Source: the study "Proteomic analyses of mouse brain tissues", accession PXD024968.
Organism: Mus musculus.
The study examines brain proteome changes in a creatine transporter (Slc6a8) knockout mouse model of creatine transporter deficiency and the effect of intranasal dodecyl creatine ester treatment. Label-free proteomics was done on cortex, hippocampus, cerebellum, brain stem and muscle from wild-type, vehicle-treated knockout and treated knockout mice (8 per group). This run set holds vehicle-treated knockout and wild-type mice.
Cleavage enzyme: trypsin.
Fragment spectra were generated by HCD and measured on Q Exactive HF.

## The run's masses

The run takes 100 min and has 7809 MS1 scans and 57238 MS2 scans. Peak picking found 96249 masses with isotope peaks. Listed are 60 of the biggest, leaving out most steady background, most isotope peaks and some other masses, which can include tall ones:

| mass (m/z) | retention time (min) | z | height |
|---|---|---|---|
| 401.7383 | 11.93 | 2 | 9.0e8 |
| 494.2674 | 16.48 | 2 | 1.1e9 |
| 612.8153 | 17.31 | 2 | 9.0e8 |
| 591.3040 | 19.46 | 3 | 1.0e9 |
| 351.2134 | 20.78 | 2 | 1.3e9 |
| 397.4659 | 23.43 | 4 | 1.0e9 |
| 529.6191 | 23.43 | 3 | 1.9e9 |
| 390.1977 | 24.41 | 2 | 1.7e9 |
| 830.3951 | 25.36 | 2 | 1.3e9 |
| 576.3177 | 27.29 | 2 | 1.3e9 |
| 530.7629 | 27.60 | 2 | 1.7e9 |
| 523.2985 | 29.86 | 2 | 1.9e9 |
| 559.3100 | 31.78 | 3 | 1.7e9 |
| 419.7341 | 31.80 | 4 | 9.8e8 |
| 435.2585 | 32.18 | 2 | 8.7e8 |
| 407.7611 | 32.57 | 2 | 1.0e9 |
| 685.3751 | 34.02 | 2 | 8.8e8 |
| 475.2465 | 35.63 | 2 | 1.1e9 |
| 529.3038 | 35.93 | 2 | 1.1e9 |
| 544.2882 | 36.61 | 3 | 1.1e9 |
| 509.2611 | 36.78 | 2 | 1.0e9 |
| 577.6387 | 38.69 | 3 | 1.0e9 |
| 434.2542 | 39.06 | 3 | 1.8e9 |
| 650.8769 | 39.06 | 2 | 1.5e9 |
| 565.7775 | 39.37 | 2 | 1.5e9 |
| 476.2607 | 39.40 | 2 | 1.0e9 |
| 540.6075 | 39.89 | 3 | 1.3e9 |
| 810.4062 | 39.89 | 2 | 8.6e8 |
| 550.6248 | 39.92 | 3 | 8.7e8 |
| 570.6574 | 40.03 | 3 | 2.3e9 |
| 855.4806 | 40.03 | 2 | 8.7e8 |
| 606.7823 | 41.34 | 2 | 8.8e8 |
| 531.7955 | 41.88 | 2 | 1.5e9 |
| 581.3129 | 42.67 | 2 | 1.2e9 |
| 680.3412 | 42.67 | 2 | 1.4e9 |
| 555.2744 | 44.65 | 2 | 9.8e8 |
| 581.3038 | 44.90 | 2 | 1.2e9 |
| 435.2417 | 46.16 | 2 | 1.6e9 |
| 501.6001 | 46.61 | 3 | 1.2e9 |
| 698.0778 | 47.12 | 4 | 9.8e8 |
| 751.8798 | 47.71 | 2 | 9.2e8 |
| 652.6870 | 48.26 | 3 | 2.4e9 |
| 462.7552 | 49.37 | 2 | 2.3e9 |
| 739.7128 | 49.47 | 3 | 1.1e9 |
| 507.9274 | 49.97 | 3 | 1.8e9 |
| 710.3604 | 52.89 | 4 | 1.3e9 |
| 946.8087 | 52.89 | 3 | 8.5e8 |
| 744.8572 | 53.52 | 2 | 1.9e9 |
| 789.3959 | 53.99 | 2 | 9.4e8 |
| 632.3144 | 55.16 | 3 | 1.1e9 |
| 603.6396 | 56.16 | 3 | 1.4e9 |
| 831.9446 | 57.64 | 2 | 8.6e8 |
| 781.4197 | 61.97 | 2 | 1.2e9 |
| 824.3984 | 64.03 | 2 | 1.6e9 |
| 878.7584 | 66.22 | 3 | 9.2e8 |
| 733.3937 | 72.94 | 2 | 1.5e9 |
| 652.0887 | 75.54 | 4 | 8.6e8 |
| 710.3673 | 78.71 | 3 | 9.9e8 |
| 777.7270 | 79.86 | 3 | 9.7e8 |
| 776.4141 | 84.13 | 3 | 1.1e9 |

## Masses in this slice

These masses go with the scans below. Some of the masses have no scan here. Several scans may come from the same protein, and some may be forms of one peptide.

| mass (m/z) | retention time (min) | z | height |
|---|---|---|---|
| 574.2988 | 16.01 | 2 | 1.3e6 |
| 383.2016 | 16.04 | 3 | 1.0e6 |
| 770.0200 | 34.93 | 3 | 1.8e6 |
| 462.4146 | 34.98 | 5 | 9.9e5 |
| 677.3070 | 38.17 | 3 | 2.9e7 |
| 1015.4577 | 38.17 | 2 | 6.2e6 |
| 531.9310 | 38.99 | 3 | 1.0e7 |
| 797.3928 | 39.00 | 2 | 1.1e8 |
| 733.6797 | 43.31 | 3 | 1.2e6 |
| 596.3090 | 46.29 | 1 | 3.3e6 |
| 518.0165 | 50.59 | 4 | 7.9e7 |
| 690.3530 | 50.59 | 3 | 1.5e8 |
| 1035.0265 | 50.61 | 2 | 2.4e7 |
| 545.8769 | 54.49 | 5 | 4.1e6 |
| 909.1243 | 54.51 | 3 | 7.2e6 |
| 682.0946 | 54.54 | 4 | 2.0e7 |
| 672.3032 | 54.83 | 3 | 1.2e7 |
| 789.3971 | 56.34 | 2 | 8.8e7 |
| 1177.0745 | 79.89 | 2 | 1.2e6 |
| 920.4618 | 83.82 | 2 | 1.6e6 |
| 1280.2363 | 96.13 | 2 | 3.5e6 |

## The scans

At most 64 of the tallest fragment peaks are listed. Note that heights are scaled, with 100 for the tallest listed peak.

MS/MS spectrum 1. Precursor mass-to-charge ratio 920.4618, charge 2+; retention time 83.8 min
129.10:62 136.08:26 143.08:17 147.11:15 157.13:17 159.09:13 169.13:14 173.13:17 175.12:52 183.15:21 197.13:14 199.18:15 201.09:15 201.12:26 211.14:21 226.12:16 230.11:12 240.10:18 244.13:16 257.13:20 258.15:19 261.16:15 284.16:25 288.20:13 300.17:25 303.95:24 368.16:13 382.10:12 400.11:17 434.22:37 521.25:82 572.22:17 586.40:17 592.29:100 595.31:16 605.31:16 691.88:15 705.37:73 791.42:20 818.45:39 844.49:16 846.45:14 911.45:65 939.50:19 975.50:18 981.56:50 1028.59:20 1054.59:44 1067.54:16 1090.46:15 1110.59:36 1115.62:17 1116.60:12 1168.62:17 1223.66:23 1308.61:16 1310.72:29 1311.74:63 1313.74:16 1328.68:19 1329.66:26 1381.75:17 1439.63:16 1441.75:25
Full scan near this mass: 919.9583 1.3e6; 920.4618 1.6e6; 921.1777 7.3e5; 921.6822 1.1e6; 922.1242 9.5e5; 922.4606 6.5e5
Matches:
1. EEAEASLEHEEGKILR (firm)
Source protein: Myosin-4 (Myh4, Q5SX39) (or a close relative)
Fragment assignments: 175.12 [y1], 288.20 [y2], 586.40 [y5], 844.49 [y7], 981.56 [y8], 1110.59 [y9], 1223.66 [y10], 1310.72 [y11], 1381.75 [y12], 791.42 [y14 2+], 1439.63 [b13], 911.45 [precursor-H2O 2+]

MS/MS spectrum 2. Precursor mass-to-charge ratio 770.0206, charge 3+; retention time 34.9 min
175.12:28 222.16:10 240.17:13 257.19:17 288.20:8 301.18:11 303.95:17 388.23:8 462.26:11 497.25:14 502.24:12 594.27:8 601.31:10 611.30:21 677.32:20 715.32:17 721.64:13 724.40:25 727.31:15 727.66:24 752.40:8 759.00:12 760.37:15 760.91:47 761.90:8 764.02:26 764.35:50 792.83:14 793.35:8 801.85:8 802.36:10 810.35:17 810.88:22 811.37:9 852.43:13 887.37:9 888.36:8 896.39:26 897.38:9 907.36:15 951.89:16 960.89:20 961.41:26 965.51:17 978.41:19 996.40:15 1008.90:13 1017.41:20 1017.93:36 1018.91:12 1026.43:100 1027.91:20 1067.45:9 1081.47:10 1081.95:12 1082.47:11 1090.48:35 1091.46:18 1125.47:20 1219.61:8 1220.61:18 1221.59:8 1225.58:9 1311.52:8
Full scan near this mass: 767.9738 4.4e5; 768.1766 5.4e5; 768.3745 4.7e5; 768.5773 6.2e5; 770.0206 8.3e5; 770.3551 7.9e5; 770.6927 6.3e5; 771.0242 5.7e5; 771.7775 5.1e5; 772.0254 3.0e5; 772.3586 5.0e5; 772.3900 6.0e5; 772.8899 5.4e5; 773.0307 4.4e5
Matches:
1. KKMEGDLNEMEIQLNHANR, carrying a calcium ion in place of two protons (+37.947 Da) at an undetermined site (good)
Source protein: Myosin-4 (Myh4, Q5SX39) (or a close relative)
Fragment assignments: 175.12 [y1], 497.25 [y4], 611.30 [y5], 724.40 [y6], 852.43 [y7], 965.51 [y8], 1225.58 [y10], 810.35 [y13 2+], 896.39 [y15 2+], 960.89 [y16 2+], 1026.43 [y17 2+], 1090.48 [y18 2+], 727.31 [y18 3+], 257.19 [b2], 388.23 [b3], 792.83 [b13 2+], 1067.45 [b18 2+], 594.27 [y5-NH3], 801.85 [y13-NH3 2+], 887.37 [y15-H2O 2+], 951.89 [y16-H2O 2+], 1017.41 [y17-H2O 2+], 1017.93 [y17-NH3 2+], 1081.47 [y18-H2O 2+], 1081.95 [y18-NH3 2+], 240.17 [b2-NH3], 897.38 [b15-H2O 2+], 764.02 [precursor-H2O 3+], 764.35 [precursor-NH3 3+]

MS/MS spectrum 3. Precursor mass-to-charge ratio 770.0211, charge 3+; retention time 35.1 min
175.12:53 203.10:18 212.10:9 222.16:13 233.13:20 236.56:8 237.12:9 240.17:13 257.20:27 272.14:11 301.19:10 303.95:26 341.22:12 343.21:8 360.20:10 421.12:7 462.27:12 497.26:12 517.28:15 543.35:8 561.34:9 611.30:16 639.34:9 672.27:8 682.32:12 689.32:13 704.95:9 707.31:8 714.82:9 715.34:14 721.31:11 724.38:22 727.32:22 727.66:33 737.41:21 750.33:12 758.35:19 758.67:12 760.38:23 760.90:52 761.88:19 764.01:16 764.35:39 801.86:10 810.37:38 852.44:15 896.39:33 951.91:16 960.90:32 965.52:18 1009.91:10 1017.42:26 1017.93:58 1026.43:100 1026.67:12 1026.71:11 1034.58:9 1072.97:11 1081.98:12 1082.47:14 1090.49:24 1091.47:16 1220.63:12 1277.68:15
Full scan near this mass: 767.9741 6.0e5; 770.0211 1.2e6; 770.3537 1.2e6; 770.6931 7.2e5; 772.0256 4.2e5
The same precursor as scan 2 and at about the same time. The peaks in common include scan 2's y6, y7, y8, y15 2+, y16 2+, y17 2+, y18 2+ and y18 3+.
Matches:
1. KKMEGDLNEMEIQLNHANR with a calcium ion in place of two protons (+37.947 Da); the site is not settled (good)
Source protein: Myosin-4 (Myh4, Q5SX39) (or a close relative)
Fragment assignments: 175.12 [y1], 360.20 [y3], 497.26 [y4], 611.30 [y5], 724.38 [y6], 852.44 [y7], 965.52 [y8], 810.37 [y13 2+], 896.39 [y15 2+], 960.90 [y16 2+], 1026.43 [y17 2+], 1090.49 [y18 2+], 727.32 [y18 3+], 257.20 [b2], 517.28 [b4], 689.32 [b6], 672.27 [b11 2+], 272.14 [y2-NH3], 801.86 [y13-NH3 2+], 951.91 [y16-H2O 2+], 1017.42 [y17-H2O 2+], 1017.93 [y17-NH3 2+], 1081.98 [y18-NH3 2+], 240.17 [b2-NH3], 764.01 [precursor-H2O 3+], 764.35 [precursor-NH3 3+], 727.66 [y18 3+ M+1]

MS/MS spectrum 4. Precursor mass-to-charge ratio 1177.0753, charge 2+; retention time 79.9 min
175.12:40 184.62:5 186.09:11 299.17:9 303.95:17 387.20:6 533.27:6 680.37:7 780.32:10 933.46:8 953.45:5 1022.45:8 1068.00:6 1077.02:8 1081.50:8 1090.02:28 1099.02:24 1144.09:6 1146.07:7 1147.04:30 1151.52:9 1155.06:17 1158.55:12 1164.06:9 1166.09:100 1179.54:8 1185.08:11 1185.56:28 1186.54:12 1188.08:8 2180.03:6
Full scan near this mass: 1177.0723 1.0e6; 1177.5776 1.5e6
Matches:
1. ANLMQAEIEELRASLEQTER, carrying a sodium ion in place of a proton (+21.982 Da) at an undetermined site (tentative)
Source protein: Myosin-4 (Myh4, Q5SX39), if the peptide is right
Fragment assignments: 175.12 [y1], 533.27 [y4], 933.46 [y8], 186.09 [b2], 299.17 [b3], 780.32 [b7], 1022.45 [b9], 1090.02 [b19 2+], 387.20 [y3-H2O], 953.45 [y16-H2O 2+], 1081.50 [b19-NH3 2+]

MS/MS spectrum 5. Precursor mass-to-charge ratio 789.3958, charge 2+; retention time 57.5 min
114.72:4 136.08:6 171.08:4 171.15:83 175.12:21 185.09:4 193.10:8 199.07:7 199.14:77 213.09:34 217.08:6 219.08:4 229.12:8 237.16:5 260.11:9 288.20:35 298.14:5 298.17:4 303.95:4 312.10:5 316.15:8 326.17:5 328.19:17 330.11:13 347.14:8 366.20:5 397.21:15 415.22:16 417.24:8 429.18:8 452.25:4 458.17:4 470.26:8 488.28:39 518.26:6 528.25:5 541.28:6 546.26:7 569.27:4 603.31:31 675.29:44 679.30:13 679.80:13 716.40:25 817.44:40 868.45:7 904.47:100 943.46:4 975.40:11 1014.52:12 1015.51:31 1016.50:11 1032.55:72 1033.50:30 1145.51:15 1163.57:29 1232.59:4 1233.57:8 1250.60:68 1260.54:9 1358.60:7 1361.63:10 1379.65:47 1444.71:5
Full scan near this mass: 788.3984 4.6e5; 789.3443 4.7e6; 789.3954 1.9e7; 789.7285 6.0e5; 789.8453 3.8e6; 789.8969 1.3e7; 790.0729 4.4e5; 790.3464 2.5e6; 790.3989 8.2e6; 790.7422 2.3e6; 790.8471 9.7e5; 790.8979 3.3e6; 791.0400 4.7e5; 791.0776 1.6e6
Matches:
1. VVESMQSTLDAEIR (firm)
Source protein: Myosin-4 (Myh4, Q5SX39) (or a close relative)
Fragment assignments: 175.12 [y1], 288.20 [y2], 417.24 [y3], 488.28 [y4], 603.31 [y5], 716.40 [y6], 817.44 [y7], 904.47 [y8], 1163.57 [y10], 1250.60 [y11], 1379.65 [y12], 199.14 [b2], 328.19 [b3], 415.22 [b4], 546.26 [b5], 1014.52 [y9-H2O], 1015.51 [y9-NH3], 1232.59 [y11-H2O], 1233.57 [y11-NH3], 1361.63 [y12-H2O], 397.21 [b4-H2O], 528.25 [b5-H2O], 171.15 [a2], 518.26 [a5], 199.07 [ES-H2O internal], 217.08 [ES internal], 219.08 [SM internal], 229.12 [VE internal], 260.11 [MQ internal], 298.14 [VES-H2O internal], 316.15 [VES internal], 347.14 [SMQ internal]

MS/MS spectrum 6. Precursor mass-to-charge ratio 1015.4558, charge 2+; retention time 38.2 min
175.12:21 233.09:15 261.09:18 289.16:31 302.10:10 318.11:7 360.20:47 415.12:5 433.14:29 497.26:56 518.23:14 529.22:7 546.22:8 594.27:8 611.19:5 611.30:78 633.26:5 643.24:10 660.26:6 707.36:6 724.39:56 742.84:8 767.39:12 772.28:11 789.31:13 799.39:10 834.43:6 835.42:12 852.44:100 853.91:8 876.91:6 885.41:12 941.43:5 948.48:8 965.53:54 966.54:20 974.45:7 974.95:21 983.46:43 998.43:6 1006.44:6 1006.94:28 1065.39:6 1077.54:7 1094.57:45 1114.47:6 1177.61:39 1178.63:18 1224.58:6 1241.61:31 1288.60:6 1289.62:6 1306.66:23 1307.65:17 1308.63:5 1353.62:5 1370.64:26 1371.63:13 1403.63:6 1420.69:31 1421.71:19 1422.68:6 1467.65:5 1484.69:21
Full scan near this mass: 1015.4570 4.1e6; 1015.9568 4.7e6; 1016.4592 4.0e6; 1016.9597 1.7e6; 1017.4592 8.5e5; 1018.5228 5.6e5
Relative to scan 2, the neutral mass is about 278.14 Da lighter. Recurring here: scan 2's y1, y4, y5, y6, y7 and y8.
Matches:
1. MEGDLNEM[Oxidation]EIQLNHANR (firm)
Source protein: Myosin-4 (Myh4, Q5SX39) (or a close relative)
Fragment assignments: 175.12 [y1], 289.16 [y2], 360.20 [y3], 497.26 [y4], 611.30 [y5], 724.39 [y6], 852.44 [y7], 965.53 [y8], 1094.57 [y9], 1241.61 [y10], 1370.64 [y11], 1484.69 [y12], 742.84 [y12 2+], 799.39 [y13 2+], 885.41 [y15 2+], 261.09 [b2], 318.11 [b3], 433.14 [b4], 546.22 [b5], 660.26 [b6], 789.31 [b7], 1065.39 [b9], 594.27 [y5-NH3], 707.36 [y6-NH3], 835.42 [y7-NH3], 1077.54 [y9-NH3], 1177.61 [y10-CH4SO], 1224.58 [y10-NH3], 1353.62 [y11-NH3], 1420.69 [y12-CH4SO], 767.39 [y13-CH4SO 2+], 876.91 [y15-NH3 2+], 941.43 [y16-NH3 2+], 415.12 [b4-H2O], 643.24 [b6-NH3], 772.28 [b7-NH3], 1114.47 [b10-CH4SO], 233.09 [a2], 518.23 [a5], 983.46 [precursor-CH4SO 2+], 1006.44 [precursor-H2O 2+], 1006.94 [precursor-NH3 2+], 302.10 [EGD internal]

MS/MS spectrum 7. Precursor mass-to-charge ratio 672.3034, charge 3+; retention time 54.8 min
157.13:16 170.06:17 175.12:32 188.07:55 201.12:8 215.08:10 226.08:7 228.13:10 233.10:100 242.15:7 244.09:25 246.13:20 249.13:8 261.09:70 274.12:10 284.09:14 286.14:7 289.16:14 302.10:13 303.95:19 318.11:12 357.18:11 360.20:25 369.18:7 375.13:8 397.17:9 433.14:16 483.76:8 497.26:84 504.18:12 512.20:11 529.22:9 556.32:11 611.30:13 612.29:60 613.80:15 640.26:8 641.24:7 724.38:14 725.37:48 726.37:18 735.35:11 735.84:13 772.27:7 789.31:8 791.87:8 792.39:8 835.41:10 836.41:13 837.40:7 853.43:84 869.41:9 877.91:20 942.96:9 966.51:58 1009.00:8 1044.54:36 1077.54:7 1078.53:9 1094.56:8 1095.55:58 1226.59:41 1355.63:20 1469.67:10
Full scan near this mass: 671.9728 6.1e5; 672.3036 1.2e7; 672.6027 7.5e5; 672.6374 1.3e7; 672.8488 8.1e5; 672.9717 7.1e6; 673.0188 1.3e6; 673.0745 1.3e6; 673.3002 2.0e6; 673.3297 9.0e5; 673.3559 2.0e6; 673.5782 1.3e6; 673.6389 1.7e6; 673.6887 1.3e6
Compared with scan 6, this peptide measures about 15.01 Da lighter. Recurring here: that scan's b2, b3, b4, b7, y1, y2, y3 and y4. Shifted by that mass, divided by the ion's charge: that scan's y10 to 1226.59, y11 to 1355.63, y12 to 1469.67, y12 2+ to 735.35, y13 2+ to 791.87.
Matches:
1. MEGDLNEMEIQLN[Deamidated]HANR (fair)
2. MEGDLNEMEIQ[Deamidated]LNHANR (speculative)
The fragments leave the site open.
Source protein: Myosin-4 (Myh4, Q5SX39) (or a close relative)
Fragment assignments (first sequence): 175.12 [y1], 289.16 [y2], 360.20 [y3], 497.26 [y4], 249.13 [y4 2+], 612.29 [y5], 725.37 [y6], 853.43 [y7], 966.51 [y8], 483.76 [y8 2+], 1095.55 [y9], 1226.59 [y10], 613.80 [y10 2+], 1355.63 [y11], 1469.67 [y12], 735.35 [y12 2+], 791.87 [y13 2+], 877.91 [y15 2+], 261.09 [b2], 318.11 [b3], 433.14 [b4], 789.31 [b7], 836.41 [y7-NH3], 1077.54 [y9-H2O], 1078.53 [y9-NH3], 772.27 [b7-NH3], 233.10 [a2], 226.08 [NE-H2O internal], 228.13 [LN internal], 242.15 [IQ internal], 244.09 [NE internal], 284.09 [EGD-H2O internal], 286.14 [GDL internal], 302.10 [EGD internal], 357.18 [LNE internal], 375.13 [NEM internal], 504.18 [NEME internal]

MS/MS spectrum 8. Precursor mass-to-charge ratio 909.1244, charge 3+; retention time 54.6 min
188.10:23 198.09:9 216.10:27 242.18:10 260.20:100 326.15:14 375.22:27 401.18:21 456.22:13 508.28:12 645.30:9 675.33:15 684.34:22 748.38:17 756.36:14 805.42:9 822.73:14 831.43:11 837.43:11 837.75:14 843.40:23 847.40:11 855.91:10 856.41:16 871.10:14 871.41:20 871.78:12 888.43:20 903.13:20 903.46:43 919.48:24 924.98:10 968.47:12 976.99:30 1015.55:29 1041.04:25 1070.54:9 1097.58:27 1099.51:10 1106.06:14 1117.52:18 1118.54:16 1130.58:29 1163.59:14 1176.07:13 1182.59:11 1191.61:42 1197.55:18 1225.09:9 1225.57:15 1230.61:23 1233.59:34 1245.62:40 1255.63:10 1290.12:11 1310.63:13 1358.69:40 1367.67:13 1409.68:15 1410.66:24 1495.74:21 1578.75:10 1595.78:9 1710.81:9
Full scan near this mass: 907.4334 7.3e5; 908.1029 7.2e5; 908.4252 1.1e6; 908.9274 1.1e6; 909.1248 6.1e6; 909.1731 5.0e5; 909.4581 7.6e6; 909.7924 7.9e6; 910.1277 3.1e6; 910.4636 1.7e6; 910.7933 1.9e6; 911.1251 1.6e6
Matches:
1. NTQGMLKDTQLHLDDALRGQDDLK (firm)
Source protein: Myosin-4 (Myh4, Q5SX39)
Fragment assignments: 260.20 [y2], 375.22 [y3], 675.33 [y6], 831.43 [y7], 1015.55 [y9], 508.28 [y9 2+], 1130.58 [y10], 1245.62 [y11], 1358.69 [y12], 1495.74 [y13], 748.38 [y13 2+], 919.48 [y16 2+], 976.99 [y17 2+], 1041.04 [y18 2+], 1097.58 [y19 2+], 1191.61 [y21 2+], 1255.63 [y22 2+], 871.10 [y23 3+], 216.10 [b2], 401.18 [b4], 645.30 [b6], 888.43 [b8], 1117.52 [b10], 1230.61 [b11], 1367.67 [b12], 684.34 [b12 2+], 1595.78 [b14], 1710.81 [b15], 855.91 [b15 2+], 1118.54 [b20 2+], 1176.07 [b21 2+], 1233.59 [b22 2+], 1290.12 [b23 2+], 242.18 [y2-H2O], 968.47 [y17-NH3 2+], 1182.59 [y21-H2O 2+], 198.09 [b2-H2O], 326.15 [b3-H2O], 756.36 [b7-NH3], 871.41 [b8-NH3], 1099.51 [b10-H2O], 1578.75 [b14-NH3], 847.40 [b15-NH3 2+], 1225.09 [b22-NH3 2+], 188.10 [a2], 903.13 [precursor-H2O 3+], 903.46 [precursor-NH3 3+], 856.41 [b15 2+ M+1]

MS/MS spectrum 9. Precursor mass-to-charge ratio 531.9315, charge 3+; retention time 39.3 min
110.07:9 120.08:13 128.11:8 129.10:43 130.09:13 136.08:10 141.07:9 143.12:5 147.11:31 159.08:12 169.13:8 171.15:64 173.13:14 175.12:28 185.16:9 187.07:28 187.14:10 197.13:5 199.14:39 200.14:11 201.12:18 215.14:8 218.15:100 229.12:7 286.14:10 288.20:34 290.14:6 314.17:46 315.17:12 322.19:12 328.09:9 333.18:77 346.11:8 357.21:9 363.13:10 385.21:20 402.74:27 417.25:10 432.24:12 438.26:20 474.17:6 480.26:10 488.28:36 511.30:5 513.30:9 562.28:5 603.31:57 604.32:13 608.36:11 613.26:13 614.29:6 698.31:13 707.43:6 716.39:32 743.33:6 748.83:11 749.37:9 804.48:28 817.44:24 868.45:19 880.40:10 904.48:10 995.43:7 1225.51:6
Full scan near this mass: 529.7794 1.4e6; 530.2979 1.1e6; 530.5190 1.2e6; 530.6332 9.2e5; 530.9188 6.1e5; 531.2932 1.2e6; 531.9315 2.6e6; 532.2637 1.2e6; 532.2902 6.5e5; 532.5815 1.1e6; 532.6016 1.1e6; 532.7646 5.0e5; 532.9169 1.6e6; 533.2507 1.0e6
Against scan 5, the neutral mass is about 16.00 Da heavier. The peaks in common include scan 5's y1, y2, y3, y4, y5, y6, y7 and y8.
Matches:
1. VVESM[Oxidation]QSTLDAEIR (firm)
Source protein: Myosin-4 (Myh4, Q5SX39) (or a close relative)
Fragment assignments: 175.12 [y1], 288.20 [y2], 417.25 [y3], 488.28 [y4], 603.31 [y5], 716.39 [y6], 817.44 [y7], 904.48 [y8], 199.14 [b2], 171.15 [a2], 314.17 [AEI internal], 363.13 [SM[Oxidation]Q internal]
Looks chimeric with: VTGLTEDHEYEFR (3+, m/z 532.58): 201.12 [b2], 322.19 [y2], 614.29 [y4], 743.33 [y5], 880.40 [y6], 1225.51 [y9]

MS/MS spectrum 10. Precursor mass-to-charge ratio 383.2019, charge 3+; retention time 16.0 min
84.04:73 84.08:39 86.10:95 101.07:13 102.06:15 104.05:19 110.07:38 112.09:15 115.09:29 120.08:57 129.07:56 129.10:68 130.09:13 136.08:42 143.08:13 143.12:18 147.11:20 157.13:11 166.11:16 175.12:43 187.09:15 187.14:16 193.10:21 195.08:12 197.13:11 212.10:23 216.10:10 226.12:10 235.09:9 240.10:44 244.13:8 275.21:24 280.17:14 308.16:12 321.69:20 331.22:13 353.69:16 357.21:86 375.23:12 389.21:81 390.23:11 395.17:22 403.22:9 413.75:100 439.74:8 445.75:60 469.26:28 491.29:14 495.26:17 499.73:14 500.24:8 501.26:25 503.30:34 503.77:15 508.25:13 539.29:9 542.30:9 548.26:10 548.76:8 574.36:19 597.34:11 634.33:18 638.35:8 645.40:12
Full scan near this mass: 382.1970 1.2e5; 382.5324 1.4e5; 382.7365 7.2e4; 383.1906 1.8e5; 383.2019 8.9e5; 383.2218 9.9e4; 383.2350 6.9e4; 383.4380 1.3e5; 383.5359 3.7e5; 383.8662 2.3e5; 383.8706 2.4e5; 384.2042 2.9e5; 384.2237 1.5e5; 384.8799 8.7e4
Matches:
1. EQLAM[Oxidation]VERR (firm)
Source protein: Myosin-4 (Myh4, Q5SX39) (or a close relative)
Fragment assignments: 175.12 [y1], 331.22 [y2], 166.11 [y2 2+], 280.17 [y4 2+], 353.69 [y5 2+], 389.21 [y6 2+], 445.75 [y7 2+], 542.30 [y4-NH3], 321.69 [y5-CH4SO 2+], 357.21 [y6-CH4SO 2+], 413.75 [y7-CH4SO 2+], 501.26 [y8-NH3 2+], 240.10 [b2-H2O], 102.06 [a1], 84.04 [Imm-E-H2O], 86.10 [Imm-L/I], 101.07 [Imm-Q], 104.05 [Imm-M], 112.09 [Imm-R-NH3]

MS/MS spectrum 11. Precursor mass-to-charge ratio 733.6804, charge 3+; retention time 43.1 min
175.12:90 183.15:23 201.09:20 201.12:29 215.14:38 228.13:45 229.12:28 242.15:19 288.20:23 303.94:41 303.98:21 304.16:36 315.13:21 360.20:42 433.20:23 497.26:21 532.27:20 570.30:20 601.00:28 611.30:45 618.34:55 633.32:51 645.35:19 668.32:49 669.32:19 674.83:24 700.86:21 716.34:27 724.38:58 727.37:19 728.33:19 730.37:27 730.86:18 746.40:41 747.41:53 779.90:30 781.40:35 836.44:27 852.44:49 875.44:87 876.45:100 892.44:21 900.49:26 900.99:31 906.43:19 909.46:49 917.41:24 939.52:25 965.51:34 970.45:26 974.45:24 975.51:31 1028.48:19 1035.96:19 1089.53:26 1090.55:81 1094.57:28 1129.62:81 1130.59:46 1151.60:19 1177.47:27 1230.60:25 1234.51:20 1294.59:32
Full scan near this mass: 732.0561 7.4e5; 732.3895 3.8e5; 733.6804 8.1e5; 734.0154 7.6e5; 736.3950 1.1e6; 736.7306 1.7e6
Relative to scan 2, the neutral mass is about 109.02 Da lighter. Recurring here: scan 2's y1, y4, y5, y6, y7 and y8. Shifted by that mass, divided by the ion's charge: that scan's y18 2+ to 1035.96 (y17 2+ here).
Matches:
1. KMEGDLNEM[Carbamidomethyl]EIQLNHANR (tentative)
2. KMEGDLNEME[Carbamidomethyl]IQLNHANR (speculative)
The fragments leave the site open.
Source protein: Myosin-4 (Myh4, Q5SX39) (or a close relative), if the peptide is right
Fragment assignments (first sequence): 175.12 [y1], 360.20 [y3], 497.26 [y4], 611.30 [y5], 724.38 [y6], 852.44 [y7], 965.51 [y8], 1094.57 [y9], 970.45 [y16 2+], 1035.96 [y17 2+], 917.41 [b8], 1234.51 [b10]

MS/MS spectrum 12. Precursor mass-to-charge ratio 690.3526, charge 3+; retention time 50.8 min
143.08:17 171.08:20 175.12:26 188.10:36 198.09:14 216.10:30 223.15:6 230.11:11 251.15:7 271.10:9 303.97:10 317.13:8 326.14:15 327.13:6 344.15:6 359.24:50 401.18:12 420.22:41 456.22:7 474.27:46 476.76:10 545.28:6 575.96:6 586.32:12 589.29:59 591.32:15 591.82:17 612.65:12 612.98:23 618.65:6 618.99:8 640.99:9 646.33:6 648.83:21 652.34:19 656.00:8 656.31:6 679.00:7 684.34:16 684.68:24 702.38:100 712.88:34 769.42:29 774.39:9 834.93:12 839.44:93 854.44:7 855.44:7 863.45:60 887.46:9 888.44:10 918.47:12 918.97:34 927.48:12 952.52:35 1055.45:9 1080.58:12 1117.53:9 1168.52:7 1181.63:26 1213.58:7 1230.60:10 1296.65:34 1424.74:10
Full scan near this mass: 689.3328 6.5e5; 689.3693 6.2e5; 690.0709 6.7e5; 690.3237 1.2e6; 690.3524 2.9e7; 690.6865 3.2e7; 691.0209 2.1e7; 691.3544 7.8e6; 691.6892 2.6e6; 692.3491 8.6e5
Compared with scan 8, the neutral mass is about 656.32 Da lighter. The peaks in common include scan 8's b2, b4, b10, b11 and b12 2+. Shifted by that mass: scan 8's y9 to 359.24 (y3 here), y10 to 474.27 (y4 here), y11 to 589.29 (y5 here), y12 to 702.38 (y6 here), y13 to 839.44 (y7 here).
Matches:
1. NTQGMLKDTQLHLDDALR (firm)
Source protein: Myosin-4 (Myh4, Q5SX39)
Fragment assignments: 175.12 [y1], 359.24 [y3], 474.27 [y4], 589.29 [y5], 702.38 [y6], 839.44 [y7], 420.22 [y7 2+], 952.52 [y8], 476.76 [y8 2+], 1080.58 [y9], 1181.63 [y10], 591.32 [y10 2+], 1296.65 [y11], 648.83 [y11 2+], 1424.74 [y12], 712.88 [y12 2+], 769.42 [y13 2+], 834.93 [y14 2+], 863.45 [y15 2+], 927.48 [y16 2+], 618.65 [y16 3+], 652.34 [y17 3+], 216.10 [b2], 344.15 [b3], 401.18 [b4], 1117.53 [b10], 1230.60 [b11], 684.34 [b12 2+], 854.44 [y15-H2O 2+], 918.47 [y16-H2O 2+], 918.97 [y16-NH3 2+], 198.09 [b2-H2O], 326.14 [b3-H2O], 327.13 [b3-NH3], 1213.58 [b11-NH3], 188.10 [a2], 684.68 [precursor-NH3 3+], 223.15 [LH-CO internal], 230.11 [TQ internal], 251.15 [LH internal], 317.13 [QGM internal], 591.82 [y10 2+ M+1], 618.99 [y16 3+ M+1]

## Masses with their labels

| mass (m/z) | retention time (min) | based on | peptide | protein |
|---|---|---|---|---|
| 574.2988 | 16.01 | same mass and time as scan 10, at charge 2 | EQLAM[Oxidation]VERR | Myh4 (or a close relative) |
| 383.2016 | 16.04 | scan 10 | EQLAM[Oxidation]VERR | Myh4 (or a close relative) |
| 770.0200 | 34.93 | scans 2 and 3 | KKMEGDLNEMEIQLNHANR with a calcium ion in place of two protons (+37.947 Da) (unlocalised) | Myh4 (or a close relative) |
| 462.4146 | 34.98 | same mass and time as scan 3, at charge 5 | KKMEGDLNEMEIQLNHANR plus a calcium ion in place of two protons (+37.947 Da), site not determined | Myh4 (or a close relative) |
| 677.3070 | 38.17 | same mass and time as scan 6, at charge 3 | MEGDLNEM[Oxidation]EIQLNHANR | Myh4 (or a close relative) |
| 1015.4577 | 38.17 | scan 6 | MEGDLNEM[Oxidation]EIQLNHANR | Myh4 (or a close relative) |
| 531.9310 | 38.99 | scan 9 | VVESM[Oxidation]QSTLDAEIR | Myh4 (or a close relative) |
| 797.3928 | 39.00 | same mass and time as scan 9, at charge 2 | VVESM[Oxidation]QSTLDAEIR | Myh4 (or a close relative) |
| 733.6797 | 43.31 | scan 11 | KMEGDLNEM[Carbamidomethyl]EIQLNHANR (uncertain) | Myh4 (or a close relative), if the peptide is right |
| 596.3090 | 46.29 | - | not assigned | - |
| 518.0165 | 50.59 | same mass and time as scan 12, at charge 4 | NTQGMLKDTQLHLDDALR | Myh4 |
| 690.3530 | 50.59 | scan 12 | NTQGMLKDTQLHLDDALR | Myh4 |
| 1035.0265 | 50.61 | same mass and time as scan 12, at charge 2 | NTQGMLKDTQLHLDDALR | Myh4 |
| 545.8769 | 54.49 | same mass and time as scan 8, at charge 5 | NTQGMLKDTQLHLDDALRGQDDLK | Myh4 |
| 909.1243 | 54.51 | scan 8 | NTQGMLKDTQLHLDDALRGQDDLK | Myh4 |
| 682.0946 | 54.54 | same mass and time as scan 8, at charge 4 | NTQGMLKDTQLHLDDALRGQDDLK | Myh4 |
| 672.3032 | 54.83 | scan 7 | MEGDLNEMEIQLN[Deamidated]HANR (site uncertain) | Myh4 (or a close relative) |
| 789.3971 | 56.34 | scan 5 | VVESMQSTLDAEIR | Myh4 (or a close relative) |
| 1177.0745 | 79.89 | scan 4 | ANLMQAEIEELRASLEQTER with a sodium ion in place of a proton (+21.982 Da); the site is not settled (only a guess) | Myh4, if the peptide is right |
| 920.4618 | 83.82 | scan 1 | EEAEASLEHEEGKILR | Myh4 (or a close relative) |
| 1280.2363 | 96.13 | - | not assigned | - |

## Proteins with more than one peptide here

- Scans 1, 2, 3, 5, 6, 7, 8, 9, 10 and 12: 7 peptides of Myosin-4 (Myh4, Q5SX39). These scans cover residues 1549-1564, 1597-1610, 1620-1638 and 1649-1681 of its 1939 residues. 5 of the peptides could also come from a close relative. Scans 4 and 11 may belong here too.